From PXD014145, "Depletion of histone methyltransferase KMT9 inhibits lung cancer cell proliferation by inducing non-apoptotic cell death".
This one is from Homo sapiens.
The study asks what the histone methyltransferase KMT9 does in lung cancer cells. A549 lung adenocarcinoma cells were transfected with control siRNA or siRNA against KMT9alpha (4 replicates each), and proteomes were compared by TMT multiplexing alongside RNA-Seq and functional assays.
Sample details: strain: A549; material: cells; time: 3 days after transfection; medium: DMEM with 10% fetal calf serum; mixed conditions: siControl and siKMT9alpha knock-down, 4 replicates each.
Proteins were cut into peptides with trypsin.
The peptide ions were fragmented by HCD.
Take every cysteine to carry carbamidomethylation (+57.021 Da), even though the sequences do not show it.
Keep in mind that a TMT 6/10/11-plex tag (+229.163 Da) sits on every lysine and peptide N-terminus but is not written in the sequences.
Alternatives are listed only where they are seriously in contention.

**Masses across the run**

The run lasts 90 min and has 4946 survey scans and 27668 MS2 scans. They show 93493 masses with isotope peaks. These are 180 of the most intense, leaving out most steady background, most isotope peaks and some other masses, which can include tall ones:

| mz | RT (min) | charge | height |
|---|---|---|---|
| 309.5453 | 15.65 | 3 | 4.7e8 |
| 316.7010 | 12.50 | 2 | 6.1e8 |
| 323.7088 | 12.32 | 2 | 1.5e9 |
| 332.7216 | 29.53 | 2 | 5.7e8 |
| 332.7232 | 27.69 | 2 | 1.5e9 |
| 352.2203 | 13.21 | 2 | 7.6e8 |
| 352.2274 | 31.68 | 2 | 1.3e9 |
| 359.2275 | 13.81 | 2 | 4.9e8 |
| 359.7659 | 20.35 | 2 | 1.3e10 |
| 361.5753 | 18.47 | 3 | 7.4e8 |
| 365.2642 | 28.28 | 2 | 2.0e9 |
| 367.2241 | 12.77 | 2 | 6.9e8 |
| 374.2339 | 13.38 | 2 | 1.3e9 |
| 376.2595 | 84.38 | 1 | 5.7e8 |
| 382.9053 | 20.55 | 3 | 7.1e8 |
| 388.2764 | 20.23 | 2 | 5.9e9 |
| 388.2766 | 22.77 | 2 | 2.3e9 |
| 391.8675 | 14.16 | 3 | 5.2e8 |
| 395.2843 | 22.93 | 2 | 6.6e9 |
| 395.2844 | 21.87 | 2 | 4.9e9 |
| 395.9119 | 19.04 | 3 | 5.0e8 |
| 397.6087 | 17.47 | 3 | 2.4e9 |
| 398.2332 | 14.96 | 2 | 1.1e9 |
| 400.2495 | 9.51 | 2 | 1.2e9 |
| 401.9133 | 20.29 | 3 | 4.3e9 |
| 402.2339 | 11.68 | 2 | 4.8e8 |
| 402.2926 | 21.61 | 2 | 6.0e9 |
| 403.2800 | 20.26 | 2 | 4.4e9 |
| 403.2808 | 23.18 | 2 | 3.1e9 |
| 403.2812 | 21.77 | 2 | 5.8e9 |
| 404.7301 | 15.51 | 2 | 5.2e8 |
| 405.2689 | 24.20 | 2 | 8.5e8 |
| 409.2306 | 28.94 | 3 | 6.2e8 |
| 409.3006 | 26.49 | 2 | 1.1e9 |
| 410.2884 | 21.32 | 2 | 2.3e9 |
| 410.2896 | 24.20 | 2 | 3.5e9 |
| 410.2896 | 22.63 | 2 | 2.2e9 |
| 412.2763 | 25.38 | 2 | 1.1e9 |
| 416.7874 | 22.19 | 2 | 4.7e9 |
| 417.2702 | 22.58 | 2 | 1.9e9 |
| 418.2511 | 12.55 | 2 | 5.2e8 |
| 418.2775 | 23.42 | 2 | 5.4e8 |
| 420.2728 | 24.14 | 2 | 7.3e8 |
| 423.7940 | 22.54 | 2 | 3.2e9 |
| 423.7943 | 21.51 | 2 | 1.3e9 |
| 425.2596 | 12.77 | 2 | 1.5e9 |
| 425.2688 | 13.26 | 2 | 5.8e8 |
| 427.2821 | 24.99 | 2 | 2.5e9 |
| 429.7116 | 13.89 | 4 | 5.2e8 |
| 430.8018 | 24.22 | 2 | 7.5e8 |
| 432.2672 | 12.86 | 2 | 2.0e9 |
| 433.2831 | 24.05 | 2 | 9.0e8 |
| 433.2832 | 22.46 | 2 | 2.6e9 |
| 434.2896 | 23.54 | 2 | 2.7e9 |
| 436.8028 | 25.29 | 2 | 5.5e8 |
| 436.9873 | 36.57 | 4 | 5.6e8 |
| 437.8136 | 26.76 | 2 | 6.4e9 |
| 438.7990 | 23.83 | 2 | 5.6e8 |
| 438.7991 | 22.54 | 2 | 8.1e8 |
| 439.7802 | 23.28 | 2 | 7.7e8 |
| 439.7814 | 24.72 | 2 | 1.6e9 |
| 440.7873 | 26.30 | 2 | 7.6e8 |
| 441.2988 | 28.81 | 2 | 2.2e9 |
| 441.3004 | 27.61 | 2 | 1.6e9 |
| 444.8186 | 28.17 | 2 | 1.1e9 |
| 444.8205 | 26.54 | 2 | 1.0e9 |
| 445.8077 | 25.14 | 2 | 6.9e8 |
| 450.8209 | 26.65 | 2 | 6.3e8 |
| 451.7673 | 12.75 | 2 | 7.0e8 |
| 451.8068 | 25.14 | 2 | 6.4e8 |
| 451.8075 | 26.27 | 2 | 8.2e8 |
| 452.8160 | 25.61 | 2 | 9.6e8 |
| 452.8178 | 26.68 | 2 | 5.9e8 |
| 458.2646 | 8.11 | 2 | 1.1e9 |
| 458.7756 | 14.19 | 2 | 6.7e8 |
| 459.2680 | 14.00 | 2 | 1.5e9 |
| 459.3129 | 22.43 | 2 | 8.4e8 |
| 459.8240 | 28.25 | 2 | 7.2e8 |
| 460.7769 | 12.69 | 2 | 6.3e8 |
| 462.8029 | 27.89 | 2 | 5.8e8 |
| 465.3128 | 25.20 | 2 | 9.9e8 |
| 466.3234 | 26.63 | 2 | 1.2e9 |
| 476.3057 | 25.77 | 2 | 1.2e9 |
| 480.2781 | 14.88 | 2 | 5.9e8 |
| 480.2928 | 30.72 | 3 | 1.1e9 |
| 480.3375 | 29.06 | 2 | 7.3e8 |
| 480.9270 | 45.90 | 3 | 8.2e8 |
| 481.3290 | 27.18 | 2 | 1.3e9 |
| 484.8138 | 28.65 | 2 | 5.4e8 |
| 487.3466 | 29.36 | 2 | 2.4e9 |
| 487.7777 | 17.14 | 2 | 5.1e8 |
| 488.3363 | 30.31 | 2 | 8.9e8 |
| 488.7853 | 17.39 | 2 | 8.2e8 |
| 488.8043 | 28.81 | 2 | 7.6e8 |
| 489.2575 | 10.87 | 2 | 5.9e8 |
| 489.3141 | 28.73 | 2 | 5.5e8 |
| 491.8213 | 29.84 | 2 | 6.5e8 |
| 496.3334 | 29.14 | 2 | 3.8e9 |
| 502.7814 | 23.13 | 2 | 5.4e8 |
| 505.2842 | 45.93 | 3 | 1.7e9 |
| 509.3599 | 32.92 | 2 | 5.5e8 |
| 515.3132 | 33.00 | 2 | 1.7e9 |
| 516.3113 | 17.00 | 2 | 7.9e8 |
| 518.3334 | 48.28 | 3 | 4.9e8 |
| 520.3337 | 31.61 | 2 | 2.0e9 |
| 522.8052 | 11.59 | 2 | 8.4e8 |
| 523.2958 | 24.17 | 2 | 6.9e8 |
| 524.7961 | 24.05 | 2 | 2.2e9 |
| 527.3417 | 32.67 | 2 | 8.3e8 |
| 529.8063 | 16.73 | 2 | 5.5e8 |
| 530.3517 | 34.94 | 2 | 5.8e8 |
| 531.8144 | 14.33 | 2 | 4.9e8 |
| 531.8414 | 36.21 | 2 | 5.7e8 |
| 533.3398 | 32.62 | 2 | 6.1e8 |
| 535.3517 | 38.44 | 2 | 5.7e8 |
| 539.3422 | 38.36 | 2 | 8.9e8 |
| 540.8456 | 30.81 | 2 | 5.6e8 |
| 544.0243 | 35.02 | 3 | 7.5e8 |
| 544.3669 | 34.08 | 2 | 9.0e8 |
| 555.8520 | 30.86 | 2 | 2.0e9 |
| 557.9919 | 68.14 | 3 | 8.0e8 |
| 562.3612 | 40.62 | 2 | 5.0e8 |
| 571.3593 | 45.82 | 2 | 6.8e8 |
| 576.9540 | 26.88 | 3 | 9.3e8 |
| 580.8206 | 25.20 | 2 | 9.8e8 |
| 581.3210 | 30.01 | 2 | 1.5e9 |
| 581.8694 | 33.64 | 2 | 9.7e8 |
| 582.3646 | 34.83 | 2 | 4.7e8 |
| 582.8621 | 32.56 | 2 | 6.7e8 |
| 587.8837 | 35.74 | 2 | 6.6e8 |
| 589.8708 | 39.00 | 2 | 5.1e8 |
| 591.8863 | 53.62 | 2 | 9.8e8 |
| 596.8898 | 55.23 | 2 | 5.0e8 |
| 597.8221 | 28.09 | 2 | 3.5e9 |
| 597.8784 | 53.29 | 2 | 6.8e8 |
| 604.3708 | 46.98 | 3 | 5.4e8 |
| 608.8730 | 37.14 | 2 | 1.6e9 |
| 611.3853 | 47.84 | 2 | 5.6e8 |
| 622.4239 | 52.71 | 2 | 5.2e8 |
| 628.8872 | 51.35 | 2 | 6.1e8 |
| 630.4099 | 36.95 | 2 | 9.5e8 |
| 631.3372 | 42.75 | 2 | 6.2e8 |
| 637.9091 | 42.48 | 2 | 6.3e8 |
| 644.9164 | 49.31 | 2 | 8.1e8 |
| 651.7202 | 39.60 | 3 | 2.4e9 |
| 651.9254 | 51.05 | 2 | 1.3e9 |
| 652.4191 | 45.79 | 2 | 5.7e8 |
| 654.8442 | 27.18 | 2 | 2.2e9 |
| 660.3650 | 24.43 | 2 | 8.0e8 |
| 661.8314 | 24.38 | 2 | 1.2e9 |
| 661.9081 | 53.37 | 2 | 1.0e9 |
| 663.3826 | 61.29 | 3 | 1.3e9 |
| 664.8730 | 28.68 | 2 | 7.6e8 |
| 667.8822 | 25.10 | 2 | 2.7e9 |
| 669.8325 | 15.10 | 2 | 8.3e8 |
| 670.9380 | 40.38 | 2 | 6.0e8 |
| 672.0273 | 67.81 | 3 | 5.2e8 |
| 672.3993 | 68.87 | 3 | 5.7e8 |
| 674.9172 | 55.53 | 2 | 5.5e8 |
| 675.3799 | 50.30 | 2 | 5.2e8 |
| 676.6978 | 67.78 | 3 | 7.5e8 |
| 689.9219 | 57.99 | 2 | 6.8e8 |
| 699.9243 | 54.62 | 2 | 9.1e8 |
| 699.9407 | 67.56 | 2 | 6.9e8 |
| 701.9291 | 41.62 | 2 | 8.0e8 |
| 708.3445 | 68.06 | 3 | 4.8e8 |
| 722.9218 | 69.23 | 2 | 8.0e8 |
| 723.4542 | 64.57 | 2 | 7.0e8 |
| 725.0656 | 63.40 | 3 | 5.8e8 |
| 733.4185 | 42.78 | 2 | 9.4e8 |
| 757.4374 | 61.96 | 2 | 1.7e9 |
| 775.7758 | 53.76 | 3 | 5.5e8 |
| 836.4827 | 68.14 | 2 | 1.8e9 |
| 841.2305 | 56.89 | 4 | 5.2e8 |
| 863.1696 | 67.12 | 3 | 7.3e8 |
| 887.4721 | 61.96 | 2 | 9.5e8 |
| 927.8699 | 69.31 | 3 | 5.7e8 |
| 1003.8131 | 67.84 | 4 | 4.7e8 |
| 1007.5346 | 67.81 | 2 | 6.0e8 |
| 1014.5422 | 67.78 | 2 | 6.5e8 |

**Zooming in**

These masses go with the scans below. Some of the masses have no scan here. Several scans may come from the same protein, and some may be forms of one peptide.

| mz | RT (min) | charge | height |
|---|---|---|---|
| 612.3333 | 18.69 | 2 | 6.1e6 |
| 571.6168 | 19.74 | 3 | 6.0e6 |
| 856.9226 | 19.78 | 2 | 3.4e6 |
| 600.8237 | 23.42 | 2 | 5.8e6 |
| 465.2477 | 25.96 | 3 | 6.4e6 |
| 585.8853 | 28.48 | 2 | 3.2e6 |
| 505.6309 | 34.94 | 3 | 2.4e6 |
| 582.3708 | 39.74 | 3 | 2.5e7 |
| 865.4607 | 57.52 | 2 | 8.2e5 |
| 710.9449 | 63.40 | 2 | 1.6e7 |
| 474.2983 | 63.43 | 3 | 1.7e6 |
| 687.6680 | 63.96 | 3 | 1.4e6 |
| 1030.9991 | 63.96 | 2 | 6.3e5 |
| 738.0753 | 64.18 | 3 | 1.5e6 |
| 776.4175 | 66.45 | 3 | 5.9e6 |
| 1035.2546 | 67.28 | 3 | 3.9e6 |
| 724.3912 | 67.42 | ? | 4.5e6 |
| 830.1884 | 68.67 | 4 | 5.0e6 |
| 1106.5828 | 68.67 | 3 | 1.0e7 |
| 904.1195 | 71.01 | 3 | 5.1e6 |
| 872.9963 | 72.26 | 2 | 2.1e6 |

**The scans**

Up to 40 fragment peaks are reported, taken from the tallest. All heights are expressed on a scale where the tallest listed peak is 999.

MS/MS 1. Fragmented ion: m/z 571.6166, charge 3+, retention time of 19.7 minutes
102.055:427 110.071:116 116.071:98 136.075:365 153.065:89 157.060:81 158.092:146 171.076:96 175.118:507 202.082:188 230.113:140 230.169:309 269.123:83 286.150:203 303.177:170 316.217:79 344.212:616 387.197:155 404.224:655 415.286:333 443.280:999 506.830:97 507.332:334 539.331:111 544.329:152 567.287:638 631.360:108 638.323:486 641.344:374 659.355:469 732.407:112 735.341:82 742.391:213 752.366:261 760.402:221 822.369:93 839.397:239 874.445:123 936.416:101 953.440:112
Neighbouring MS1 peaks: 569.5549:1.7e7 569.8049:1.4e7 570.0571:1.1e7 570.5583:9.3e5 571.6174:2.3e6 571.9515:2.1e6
Possible peptides:
* NVESTNSNAYTQR: 0.99
From: Leucine zipper protein 1 (LUZP1, Q86V48)
Assignments: 175.118 y1 +R, 303.177 y2 +Q, 404.224 y3 +T, 567.287 y4 +Y, 638.323 y5 +A, 752.366 y6 +N, 839.397 y7 +S, 953.440 y8 +N, 344.212 b1 +N, 443.280 b2 +V, 659.355 b4 +ES, 760.402 b5 +T, 874.445 b6 +N, 158.092 y1-NH3, 286.150 y2-NH3, 387.197 y3-NH3, 735.341 y6-NH3, 822.369 y7-NH3, 936.416 y8-NH3, 641.344 b4-H2O, 742.391 b5-H2O, 316.217 a1, 415.286 a2, 544.329 a3, 631.360 a4, 732.407 a5, 202.082 int NS, 230.113 int TQ, 102.055 immonium E, 136.075 immonium Y, 230.169 intact tag

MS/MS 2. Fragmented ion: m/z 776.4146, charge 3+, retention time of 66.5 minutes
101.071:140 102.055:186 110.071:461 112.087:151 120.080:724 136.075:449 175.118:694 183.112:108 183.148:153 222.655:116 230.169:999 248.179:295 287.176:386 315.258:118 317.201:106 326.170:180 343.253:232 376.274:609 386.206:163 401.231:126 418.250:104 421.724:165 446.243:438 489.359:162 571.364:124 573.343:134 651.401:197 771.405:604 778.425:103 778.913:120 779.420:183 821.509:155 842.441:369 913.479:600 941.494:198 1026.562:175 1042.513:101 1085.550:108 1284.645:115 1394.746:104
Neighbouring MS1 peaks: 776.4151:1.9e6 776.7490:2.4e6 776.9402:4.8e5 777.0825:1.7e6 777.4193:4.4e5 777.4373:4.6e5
Possible peptides:
* SEPLDAAIIEEELDELRR: 0.99
From: Nesprin-1 (SYNE1, Q8NF91)
Assignments: 175.118 y1 +R, 222.655 y3++ +LR, 573.343 y4 +E, 287.176 y4++, 401.231 y6++ +LD, 778.913 y13++, 941.494 y16++ +PLD, 317.201 b1 +S, 446.243 b2 +E, 771.405 b5 +PLD, 842.441 b6 +A, 913.479 b7 +A, 1026.562 b8 +I, 1042.513 y8-NH3, 1284.645 y10-NH3, 418.250 a2, 326.170 int PLD, 102.055 immonium E, 112.087 immonium R-NH3, 230.169 intact tag, 779.420 y13++ iso1

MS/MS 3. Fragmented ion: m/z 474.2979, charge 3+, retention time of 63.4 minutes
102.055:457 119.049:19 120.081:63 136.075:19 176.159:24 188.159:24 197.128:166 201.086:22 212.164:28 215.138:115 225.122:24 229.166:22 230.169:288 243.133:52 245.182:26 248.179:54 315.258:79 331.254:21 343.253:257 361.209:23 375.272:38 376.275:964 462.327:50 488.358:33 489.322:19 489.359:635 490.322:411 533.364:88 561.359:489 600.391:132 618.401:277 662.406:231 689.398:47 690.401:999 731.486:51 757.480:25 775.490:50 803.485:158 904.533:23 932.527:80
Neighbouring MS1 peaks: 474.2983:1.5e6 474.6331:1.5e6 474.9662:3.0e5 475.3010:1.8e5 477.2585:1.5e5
Possible peptides:
* LFAELEIK: 0.99
From: DnaJ homolog subfamily C member 8 (DNAJC8, O75937)
Assignments: 376.275 y1 +K, 489.359 y2 +I, 245.182 y2++, 618.401 y3 +E, 731.486 y4 +L, 343.253 b1 +L, 490.322 b2 +F, 561.359 b3 +A, 690.401 b4 +E, 803.485 b5 +L, 932.527 b6 +E, 600.391 y3-H2O, 315.258 a1, 462.327 a2, 533.364 a3, 662.406 a4, 775.490 a5, 904.533 a6, 201.086 int AE, 215.138 int EL-CO, 225.122 int EL-H2O, 243.133 int EL, 102.055 immonium E, 120.081 immonium F, 230.169 intact tag

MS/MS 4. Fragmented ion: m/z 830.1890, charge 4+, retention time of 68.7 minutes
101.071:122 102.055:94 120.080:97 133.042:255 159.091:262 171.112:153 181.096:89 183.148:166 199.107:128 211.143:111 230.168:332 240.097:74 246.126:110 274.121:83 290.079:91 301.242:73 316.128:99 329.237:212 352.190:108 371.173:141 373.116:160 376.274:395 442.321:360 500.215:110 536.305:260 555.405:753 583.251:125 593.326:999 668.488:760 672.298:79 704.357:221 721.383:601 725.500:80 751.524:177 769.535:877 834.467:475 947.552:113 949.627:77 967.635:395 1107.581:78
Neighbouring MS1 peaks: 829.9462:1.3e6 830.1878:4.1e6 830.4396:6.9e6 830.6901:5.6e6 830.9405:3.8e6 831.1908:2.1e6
Possible peptides:
* VILITPTPLCETAWEEQCIIQGCK: 0.99
From: Isoamyl acetate-hydrolyzing esterase 1 homolog (IAH1, Q2TAA2)
Assignments: 376.274 y1 +K, 536.305 y2 +C, 593.326 y3 +G, 721.383 y4 +Q, 834.467 y5 +I, 947.552 y6 +I, 1107.581 y7 +C, 329.237 b1 +V, 442.321 b2 +I, 555.405 b3 +L, 668.488 b4 +I, 769.535 b5 +T, 967.635 b7 +PT, 704.357 y4-NH3, 751.524 b5-H2O, 949.627 b7-H2O, 301.242 a1, 171.112 int TP-CO, 181.096 int TP-H2O, 183.148 int PL-CO, 199.107 int TP, 211.143 int PL, 246.126 int LC-CO, 274.121 int LC, 290.079 int CE, 316.128 int WE, 371.173 int PLC, 500.215 int PLCE, 672.298 int PLCETA, 101.071 immonium Q, 102.055 immonium E, 133.042 immonium C(cam), 159.091 immonium W, 230.168 intact tag

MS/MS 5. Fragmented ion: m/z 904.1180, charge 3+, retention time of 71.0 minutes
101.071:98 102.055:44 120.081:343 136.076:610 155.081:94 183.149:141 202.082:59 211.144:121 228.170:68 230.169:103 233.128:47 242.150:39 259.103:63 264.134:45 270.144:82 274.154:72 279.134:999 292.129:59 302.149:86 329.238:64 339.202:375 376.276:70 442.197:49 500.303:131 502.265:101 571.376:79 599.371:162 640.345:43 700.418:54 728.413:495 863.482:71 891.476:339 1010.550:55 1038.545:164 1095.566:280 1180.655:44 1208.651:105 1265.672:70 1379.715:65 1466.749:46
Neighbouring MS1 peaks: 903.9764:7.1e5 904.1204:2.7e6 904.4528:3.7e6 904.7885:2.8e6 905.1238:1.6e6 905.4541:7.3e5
Possible peptides:
* VGNVEYFGLGNSPGFPLQYYPY: 0.99
From: Sodium/potassium-transporting ATPase subunit beta-1 (ATP1B1, P05026)
Assignments: 279.134 y2 +PY, 442.197 y3 +Y, 329.238 b1 +V, 500.303 b3 +GN, 599.371 b4 +V, 728.413 b5 +E, 891.476 b6 +Y, 1038.545 b7 +F, 1095.566 b8 +G, 1208.651 b9 +L, 1265.672 b10 +G, 1379.715 b11 +N, 1466.749 b12 +S, 571.376 a4, 700.418 a5, 863.482 a6, 1010.550 a7, 1180.655 a9, 155.081 int PG, 183.149 int PL-CO, 202.082 int NS, 211.144 int PL, 242.150 int LQ, 259.103 int GNS, 264.134 int QY-CO, 292.129 int QY, 302.149 int PGF, 339.202 int PLQ, 502.265 int PLQY, 640.345 int PGFPLQ, 101.071 immonium Q, 102.055 immonium E, 120.081 immonium F, 136.076 immonium Y, 230.169 intact tag

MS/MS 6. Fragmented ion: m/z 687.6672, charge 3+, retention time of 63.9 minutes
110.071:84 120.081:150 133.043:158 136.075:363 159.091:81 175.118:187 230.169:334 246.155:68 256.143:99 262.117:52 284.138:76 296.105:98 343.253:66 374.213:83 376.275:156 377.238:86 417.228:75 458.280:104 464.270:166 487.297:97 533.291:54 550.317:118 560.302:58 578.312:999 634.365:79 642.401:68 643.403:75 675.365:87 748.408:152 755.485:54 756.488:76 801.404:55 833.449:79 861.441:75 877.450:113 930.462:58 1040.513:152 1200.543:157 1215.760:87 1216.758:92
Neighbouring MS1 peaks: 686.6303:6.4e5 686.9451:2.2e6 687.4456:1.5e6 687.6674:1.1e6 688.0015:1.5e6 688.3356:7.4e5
Possible peptides:
* FSNPWCYENFIQAR: 0.99
From: ATP-dependent RNA helicase DHX8 (DHX8, Q14562)
Assignments: 175.118 y1 +R, 246.155 y2 +A, 374.213 y3 +Q, 487.297 y4 +I, 634.365 y5 +F, 748.408 y6 +N, 877.450 y7 +E, 1040.513 y8 +Y, 1200.543 y9 +C, 377.238 b1 +F, 464.270 b2 +S, 578.312 b3 +N, 675.365 b4 +P, 861.441 b5 +W, 560.302 b3-H2O, 550.317 a3, 833.449 a5, 256.143 int PW-CO, 262.117 int NF, 284.138 int PW, 120.081 immonium F, 133.043 immonium C(cam), 136.075 immonium Y, 159.091 immonium W, 230.169 intact tag

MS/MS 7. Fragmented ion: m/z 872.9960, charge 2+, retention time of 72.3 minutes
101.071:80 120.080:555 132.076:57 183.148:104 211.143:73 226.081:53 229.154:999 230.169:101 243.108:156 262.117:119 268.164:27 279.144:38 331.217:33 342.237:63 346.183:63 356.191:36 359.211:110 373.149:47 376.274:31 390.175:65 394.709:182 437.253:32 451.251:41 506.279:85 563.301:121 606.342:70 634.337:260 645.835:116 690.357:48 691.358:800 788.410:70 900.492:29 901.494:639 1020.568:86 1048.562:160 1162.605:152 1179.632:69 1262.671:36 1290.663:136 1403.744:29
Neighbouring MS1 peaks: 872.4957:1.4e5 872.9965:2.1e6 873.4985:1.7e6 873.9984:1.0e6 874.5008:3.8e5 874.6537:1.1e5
Possible peptides:
* EFGAGPLFNQILPL: 0.99
From: Splicing factor 3B subunit 1 (SF3B1, O75533)
Assignments: 229.154 y2 +PL, 342.237 y3 +L, 359.211 b1 +E, 506.279 b2 +F, 563.301 b3 +G, 634.337 b4 +A, 691.358 b5 +G, 788.410 b6 +P, 901.494 b7 +L, 1048.562 b8 +F, 1162.605 b9 +N, 1290.663 b10 +Q, 1403.744 b11 +I, 211.143 y2-H2O, 331.217 a1, 606.342 a4, 1020.568 a8, 1262.671 a10, 243.108 int NQ, 262.117 int FN, 268.164 int GPL, 356.191 int NQI, 390.175 int FNQ, 101.071 immonium Q, 120.080 immonium F, 230.169 intact tag

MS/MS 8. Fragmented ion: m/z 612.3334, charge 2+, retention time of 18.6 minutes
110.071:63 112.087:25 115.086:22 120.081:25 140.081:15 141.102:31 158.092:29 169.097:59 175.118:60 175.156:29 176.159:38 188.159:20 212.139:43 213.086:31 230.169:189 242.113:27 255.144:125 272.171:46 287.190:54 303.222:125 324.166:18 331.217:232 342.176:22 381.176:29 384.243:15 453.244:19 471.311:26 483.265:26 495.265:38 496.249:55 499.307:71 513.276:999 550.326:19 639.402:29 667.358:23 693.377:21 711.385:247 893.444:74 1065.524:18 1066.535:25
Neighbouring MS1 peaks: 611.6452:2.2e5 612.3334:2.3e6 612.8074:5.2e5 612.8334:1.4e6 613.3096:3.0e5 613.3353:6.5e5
Possible peptides:
* TPAPDPGSPR: 0.99
From: DnaJ homolog subfamily C member 30, mitochondrial (DNAJC30, Q96LL9)
Assignments: 175.118 y1 +R, 272.171 y2 +P, 513.276 y5 +PGS, 893.444 y9, 331.217 b1 +T, 499.307 b3 +PA, 711.385 b5 +PD, 158.092 y1-NH3, 255.144 y2-NH3, 342.176 y3-NH3, 495.265 y5-H2O, 496.249 y5-NH3, 693.377 b5-H2O, 303.222 a1, 471.311 a3, 141.102 int PA-CO, 169.097 int PA, 213.086 int PD, 242.113 int PGS, 381.176 int PAPD, 112.087 immonium R-NH3, 230.169 intact tag

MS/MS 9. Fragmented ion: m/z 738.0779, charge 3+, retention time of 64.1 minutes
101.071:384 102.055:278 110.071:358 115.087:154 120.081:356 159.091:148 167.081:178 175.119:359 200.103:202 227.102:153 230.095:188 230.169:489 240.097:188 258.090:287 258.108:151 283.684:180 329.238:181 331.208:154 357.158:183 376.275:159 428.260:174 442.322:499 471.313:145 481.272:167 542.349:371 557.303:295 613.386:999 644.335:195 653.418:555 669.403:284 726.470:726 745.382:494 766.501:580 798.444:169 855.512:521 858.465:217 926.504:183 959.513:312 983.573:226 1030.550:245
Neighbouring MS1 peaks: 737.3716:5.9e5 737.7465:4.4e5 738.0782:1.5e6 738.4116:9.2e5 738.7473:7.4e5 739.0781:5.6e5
Possible peptides:
* LQAALEQAQATLTSPEVGR: 0.99
From: Nesprin-1 (SYNE1, Q8NF91)
Assignments: 175.119 y1 +R, 331.208 y3 +VG, 557.303 y5 +PE, 644.335 y6 +S, 745.382 y7 +T, 858.465 y8 +L, 959.513 y9 +T, 1030.550 y10 +A, 471.313 b2 +LQ, 542.349 b3 +A, 613.386 b4 +A, 726.470 b5 +L, 855.512 b6 +E, 983.573 b7 +Q, 200.103 int QA, 227.102 int PE, 240.097 int EQ-H2O, 258.108 int EQ, 101.071 immonium Q, 102.055 immonium E, 230.169 intact tag

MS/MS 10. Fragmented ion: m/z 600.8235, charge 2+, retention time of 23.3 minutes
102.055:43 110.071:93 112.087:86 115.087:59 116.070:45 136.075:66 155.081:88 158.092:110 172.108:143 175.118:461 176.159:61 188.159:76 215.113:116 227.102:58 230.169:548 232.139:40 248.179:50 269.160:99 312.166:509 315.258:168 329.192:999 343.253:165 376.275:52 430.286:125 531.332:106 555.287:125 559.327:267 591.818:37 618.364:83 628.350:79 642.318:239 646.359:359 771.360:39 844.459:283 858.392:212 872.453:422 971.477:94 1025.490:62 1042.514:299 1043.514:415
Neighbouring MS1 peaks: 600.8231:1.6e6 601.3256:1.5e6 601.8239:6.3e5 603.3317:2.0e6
Possible peptides:
* LSESPEPGR: 0.99
From: Nesprin-1 (SYNE1, Q8NF91)
Assignments: 175.118 y1 +R, 232.139 y2 +G, 329.192 y3 +P, 555.287 y5 +PE, 642.318 y6 +S, 771.360 y7 +E, 858.392 y8 +S, 343.253 b1 +L, 430.286 b2 +S, 559.327 b3 +E, 646.359 b4 +S, 872.453 b6 +PE, 158.092 y1-NH3, 215.113 y2-NH3, 312.166 y3-NH3, 628.350 b4-H2O, 315.258 a1, 531.332 a3, 618.364 a4, 844.459 a6, 591.818 parent-H2O++, 155.081 int PG, 227.102 int PE, 102.055 immonium E, 112.087 immonium R-NH3, 230.169 intact tag

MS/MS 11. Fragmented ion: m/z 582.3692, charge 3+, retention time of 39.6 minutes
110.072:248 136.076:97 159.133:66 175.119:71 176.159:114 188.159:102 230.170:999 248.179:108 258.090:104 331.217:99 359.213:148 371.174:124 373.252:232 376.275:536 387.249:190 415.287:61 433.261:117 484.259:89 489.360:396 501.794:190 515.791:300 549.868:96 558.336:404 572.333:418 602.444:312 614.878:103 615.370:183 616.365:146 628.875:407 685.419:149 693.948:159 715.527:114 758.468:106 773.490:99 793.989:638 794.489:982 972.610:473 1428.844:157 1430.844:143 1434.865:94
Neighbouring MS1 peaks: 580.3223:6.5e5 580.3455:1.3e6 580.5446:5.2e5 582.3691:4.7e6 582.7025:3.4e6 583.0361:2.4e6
Possible peptides:
* EGKPCIIIK: 0.99
From: Sodium/potassium-transporting ATPase subunit beta-1 (ATP1B1, P05026)
Assignments: 376.275 y1 +K, 489.360 y2 +I, 602.444 y3 +I, 715.527 y4 +I, 972.610 y6 +PC, 693.948 y8++ +GK, 359.213 b1 +E, 773.490 b3 +GK, 387.249 b3++, 515.791 b5++ +PC, 572.333 b6++ +I, 628.875 b7++ +I, 685.419 b8++ +I, 331.217 a1, 371.174 int PCI, 484.259 int PCII, 230.170 intact tag

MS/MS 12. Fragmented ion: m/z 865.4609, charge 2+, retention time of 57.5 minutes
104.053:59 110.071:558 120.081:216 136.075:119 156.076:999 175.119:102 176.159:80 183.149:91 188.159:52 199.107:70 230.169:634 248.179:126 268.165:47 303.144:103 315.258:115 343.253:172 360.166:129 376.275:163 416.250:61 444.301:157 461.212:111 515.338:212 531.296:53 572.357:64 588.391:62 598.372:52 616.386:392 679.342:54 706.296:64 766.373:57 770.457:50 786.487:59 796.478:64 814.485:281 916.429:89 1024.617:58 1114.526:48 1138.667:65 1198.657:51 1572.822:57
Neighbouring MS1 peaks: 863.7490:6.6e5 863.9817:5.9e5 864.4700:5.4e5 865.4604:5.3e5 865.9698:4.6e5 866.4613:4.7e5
Possible peptides:
* LTATPTPLGGMTGFH: 0.99
From: Splicing factor 3B subunit 1 (SF3B1, O75533)
Assignments: 156.076 y1 +H, 303.144 y2 +F, 360.166 y3 +G, 461.212 y4 +T, 706.296 y7 +GGM, 916.429 y9 +PL, 1114.526 y11 +PT, 343.253 b1 +L, 444.301 b2 +T, 515.338 b3 +A, 616.386 b4 +T, 814.485 b6 +PT, 1024.617 b8 +PL, 1138.667 b10 +GG, 598.372 b4-H2O, 796.478 b6-H2O, 315.258 a1, 588.391 a4, 786.487 a6, 199.107 int TP, 268.165 int PLG, 104.053 immonium M, 110.071 immonium H, 120.081 immonium F, 230.169 intact tag

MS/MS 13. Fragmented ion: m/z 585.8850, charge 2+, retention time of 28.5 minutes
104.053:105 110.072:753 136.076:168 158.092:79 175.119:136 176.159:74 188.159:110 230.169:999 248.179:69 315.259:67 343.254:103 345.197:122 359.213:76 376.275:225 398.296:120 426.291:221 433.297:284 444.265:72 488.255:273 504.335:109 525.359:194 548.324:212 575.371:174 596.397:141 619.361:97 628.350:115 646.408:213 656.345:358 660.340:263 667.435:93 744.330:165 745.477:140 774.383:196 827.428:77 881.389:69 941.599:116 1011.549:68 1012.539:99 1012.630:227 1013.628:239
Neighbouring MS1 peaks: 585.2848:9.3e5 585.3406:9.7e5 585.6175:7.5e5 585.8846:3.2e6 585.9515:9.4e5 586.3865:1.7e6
Possible peptides:
* PVVAAQK: 0.99
From: Zinc finger CCCH domain-containing protein 15 (ZC3H15, Q8WU90)
Assignments: 376.275 y1 +K, 504.335 y2 +Q, 575.371 y3 +A, 646.408 y4 +A, 745.477 y5 +V, 426.291 b2 +PV, 525.359 b3 +V, 596.397 b4 +A, 667.435 b5 +A, 398.296 a2, 230.169 intact tag

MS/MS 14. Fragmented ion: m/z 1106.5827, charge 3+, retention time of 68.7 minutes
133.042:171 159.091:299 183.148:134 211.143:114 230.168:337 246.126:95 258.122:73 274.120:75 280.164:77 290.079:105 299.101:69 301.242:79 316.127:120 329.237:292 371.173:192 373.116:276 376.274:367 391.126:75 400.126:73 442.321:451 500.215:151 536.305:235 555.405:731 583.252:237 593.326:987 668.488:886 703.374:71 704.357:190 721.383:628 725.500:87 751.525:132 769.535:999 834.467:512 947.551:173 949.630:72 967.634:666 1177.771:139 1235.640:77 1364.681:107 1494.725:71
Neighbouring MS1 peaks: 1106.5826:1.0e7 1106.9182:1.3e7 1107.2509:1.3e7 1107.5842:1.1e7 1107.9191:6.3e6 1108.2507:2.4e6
Same neutral mass as scan 4, at another charge and at about the same time. The peaks in common include that scan's b5, b7, y1, y2, y3, y4, y5 and y6.
Possible peptides:
* VILITPTPLCETAWEEQCIIQGCK: 0.99
From: Isoamyl acetate-hydrolyzing esterase 1 homolog (IAH1, Q2TAA2)
Assignments: 376.274 y1 +K, 536.305 y2 +C, 593.326 y3 +G, 721.383 y4 +Q, 834.467 y5 +I, 947.551 y6 +I, 1235.640 y8 +QC, 1364.681 y9 +E, 329.237 b1 +V, 442.321 b2 +I, 555.405 b3 +L, 668.488 b4 +I, 769.535 b5 +T, 967.634 b7 +PT, 1177.771 b9 +PL, 703.374 y4-H2O, 704.357 y4-NH3, 751.525 b5-H2O, 949.630 b7-H2O, 301.242 a1, 183.148 int PL-CO, 211.143 int PL, 246.126 int LC-CO, 258.122 int AW, 274.120 int LC, 290.079 int CE, 316.127 int WE, 371.173 int PLC, 373.116 int CET-H2O, 391.126 int CET, 500.215 int PLCE, 133.042 immonium C(cam), 159.091 immonium W, 230.168 intact tag

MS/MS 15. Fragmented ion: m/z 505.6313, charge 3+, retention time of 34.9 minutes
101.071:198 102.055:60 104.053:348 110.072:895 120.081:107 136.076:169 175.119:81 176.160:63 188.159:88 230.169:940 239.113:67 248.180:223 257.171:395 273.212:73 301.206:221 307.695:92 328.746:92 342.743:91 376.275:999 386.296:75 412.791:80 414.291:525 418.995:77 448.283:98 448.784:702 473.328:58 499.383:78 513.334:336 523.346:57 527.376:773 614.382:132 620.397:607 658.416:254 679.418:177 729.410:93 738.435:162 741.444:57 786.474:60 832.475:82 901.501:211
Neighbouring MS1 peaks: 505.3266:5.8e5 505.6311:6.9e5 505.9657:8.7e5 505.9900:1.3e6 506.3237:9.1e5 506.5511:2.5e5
Possible peptides:
* RIVMGDTHK: 0.35
From: Peroxisome assembly protein 12 (PEX12, O00623), if the peptide is right
Assignments: 376.275 y1 +K, 513.334 y2 +H, 257.171 y2++, 614.382 y3 +T, 307.695 y3++, 729.410 y4 +D, 104.053 immonium M, 110.072 immonium H, 230.169 intact tag

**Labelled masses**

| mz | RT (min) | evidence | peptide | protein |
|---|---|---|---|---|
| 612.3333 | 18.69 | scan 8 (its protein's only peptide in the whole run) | TPAPDPGSPR | DNAJC30 (rests on one peptide) |
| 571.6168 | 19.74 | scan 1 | NVESTNSNAYTQR | LUZP1 |
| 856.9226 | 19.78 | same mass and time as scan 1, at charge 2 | NVESTNSNAYTQR | LUZP1 |
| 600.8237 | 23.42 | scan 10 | LSESPEPGR | SYNE1 |
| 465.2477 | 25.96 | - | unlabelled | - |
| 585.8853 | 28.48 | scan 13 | PVVAAQK | ZC3H15 |
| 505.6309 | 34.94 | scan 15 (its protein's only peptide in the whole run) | RIVMGDTHK (only a guess) | PEX12, if the peptide is right (rests on one peptide) |
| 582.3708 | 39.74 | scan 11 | EGKPCIIIK | ATP1B1 |
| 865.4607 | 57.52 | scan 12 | LTATPTPLGGMTGFH | SF3B1 |
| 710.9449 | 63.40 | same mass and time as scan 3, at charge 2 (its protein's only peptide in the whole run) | LFAELEIK | DNAJC8 (rests on one peptide) |
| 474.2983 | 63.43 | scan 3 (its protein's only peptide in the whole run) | LFAELEIK | DNAJC8 (rests on one peptide) |
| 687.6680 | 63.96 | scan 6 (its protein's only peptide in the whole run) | FSNPWCYENFIQAR | DHX8 (rests on one peptide) |
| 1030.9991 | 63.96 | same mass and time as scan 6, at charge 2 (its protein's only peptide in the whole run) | FSNPWCYENFIQAR | DHX8 (rests on one peptide) |
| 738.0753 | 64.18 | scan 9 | LQAALEQAQATLTSPEVGR | SYNE1 |
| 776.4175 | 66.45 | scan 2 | SEPLDAAIIEEELDELRR | SYNE1 |
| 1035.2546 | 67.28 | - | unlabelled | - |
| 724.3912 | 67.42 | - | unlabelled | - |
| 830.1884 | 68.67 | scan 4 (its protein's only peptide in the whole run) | VILITPTPLCETAWEEQCIIQGCK | IAH1 (rests on one peptide) |
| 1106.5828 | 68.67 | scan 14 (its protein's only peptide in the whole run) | VILITPTPLCETAWEEQCIIQGCK | IAH1 (rests on one peptide) |
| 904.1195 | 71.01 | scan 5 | VGNVEYFGLGNSPGFPLQYYPY | ATP1B1 |
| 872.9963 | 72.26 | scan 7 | EFGAGPLFNQILPL | SF3B1 |

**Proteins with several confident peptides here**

- Scans 2, 9 and 10: 3 peptides of Nesprin-1 (SYNE1, Q8NF91). These scans cover residues 5644-5662, 5986-5994 and 8177-8194 of its 8797 residues.
- Scans 5 and 11: 2 peptides of Sodium/potassium-transporting ATPase subunit beta-1 (ATP1B1, P05026). These scans cover residues 171-179 and 224-245 of its 303 residues.
- Scans 7 and 12: 2 peptides of Splicing factor 3B subunit 1 (SF3B1, O75533). These scans cover residues 431-445 and 525-538 of its 1304 residues.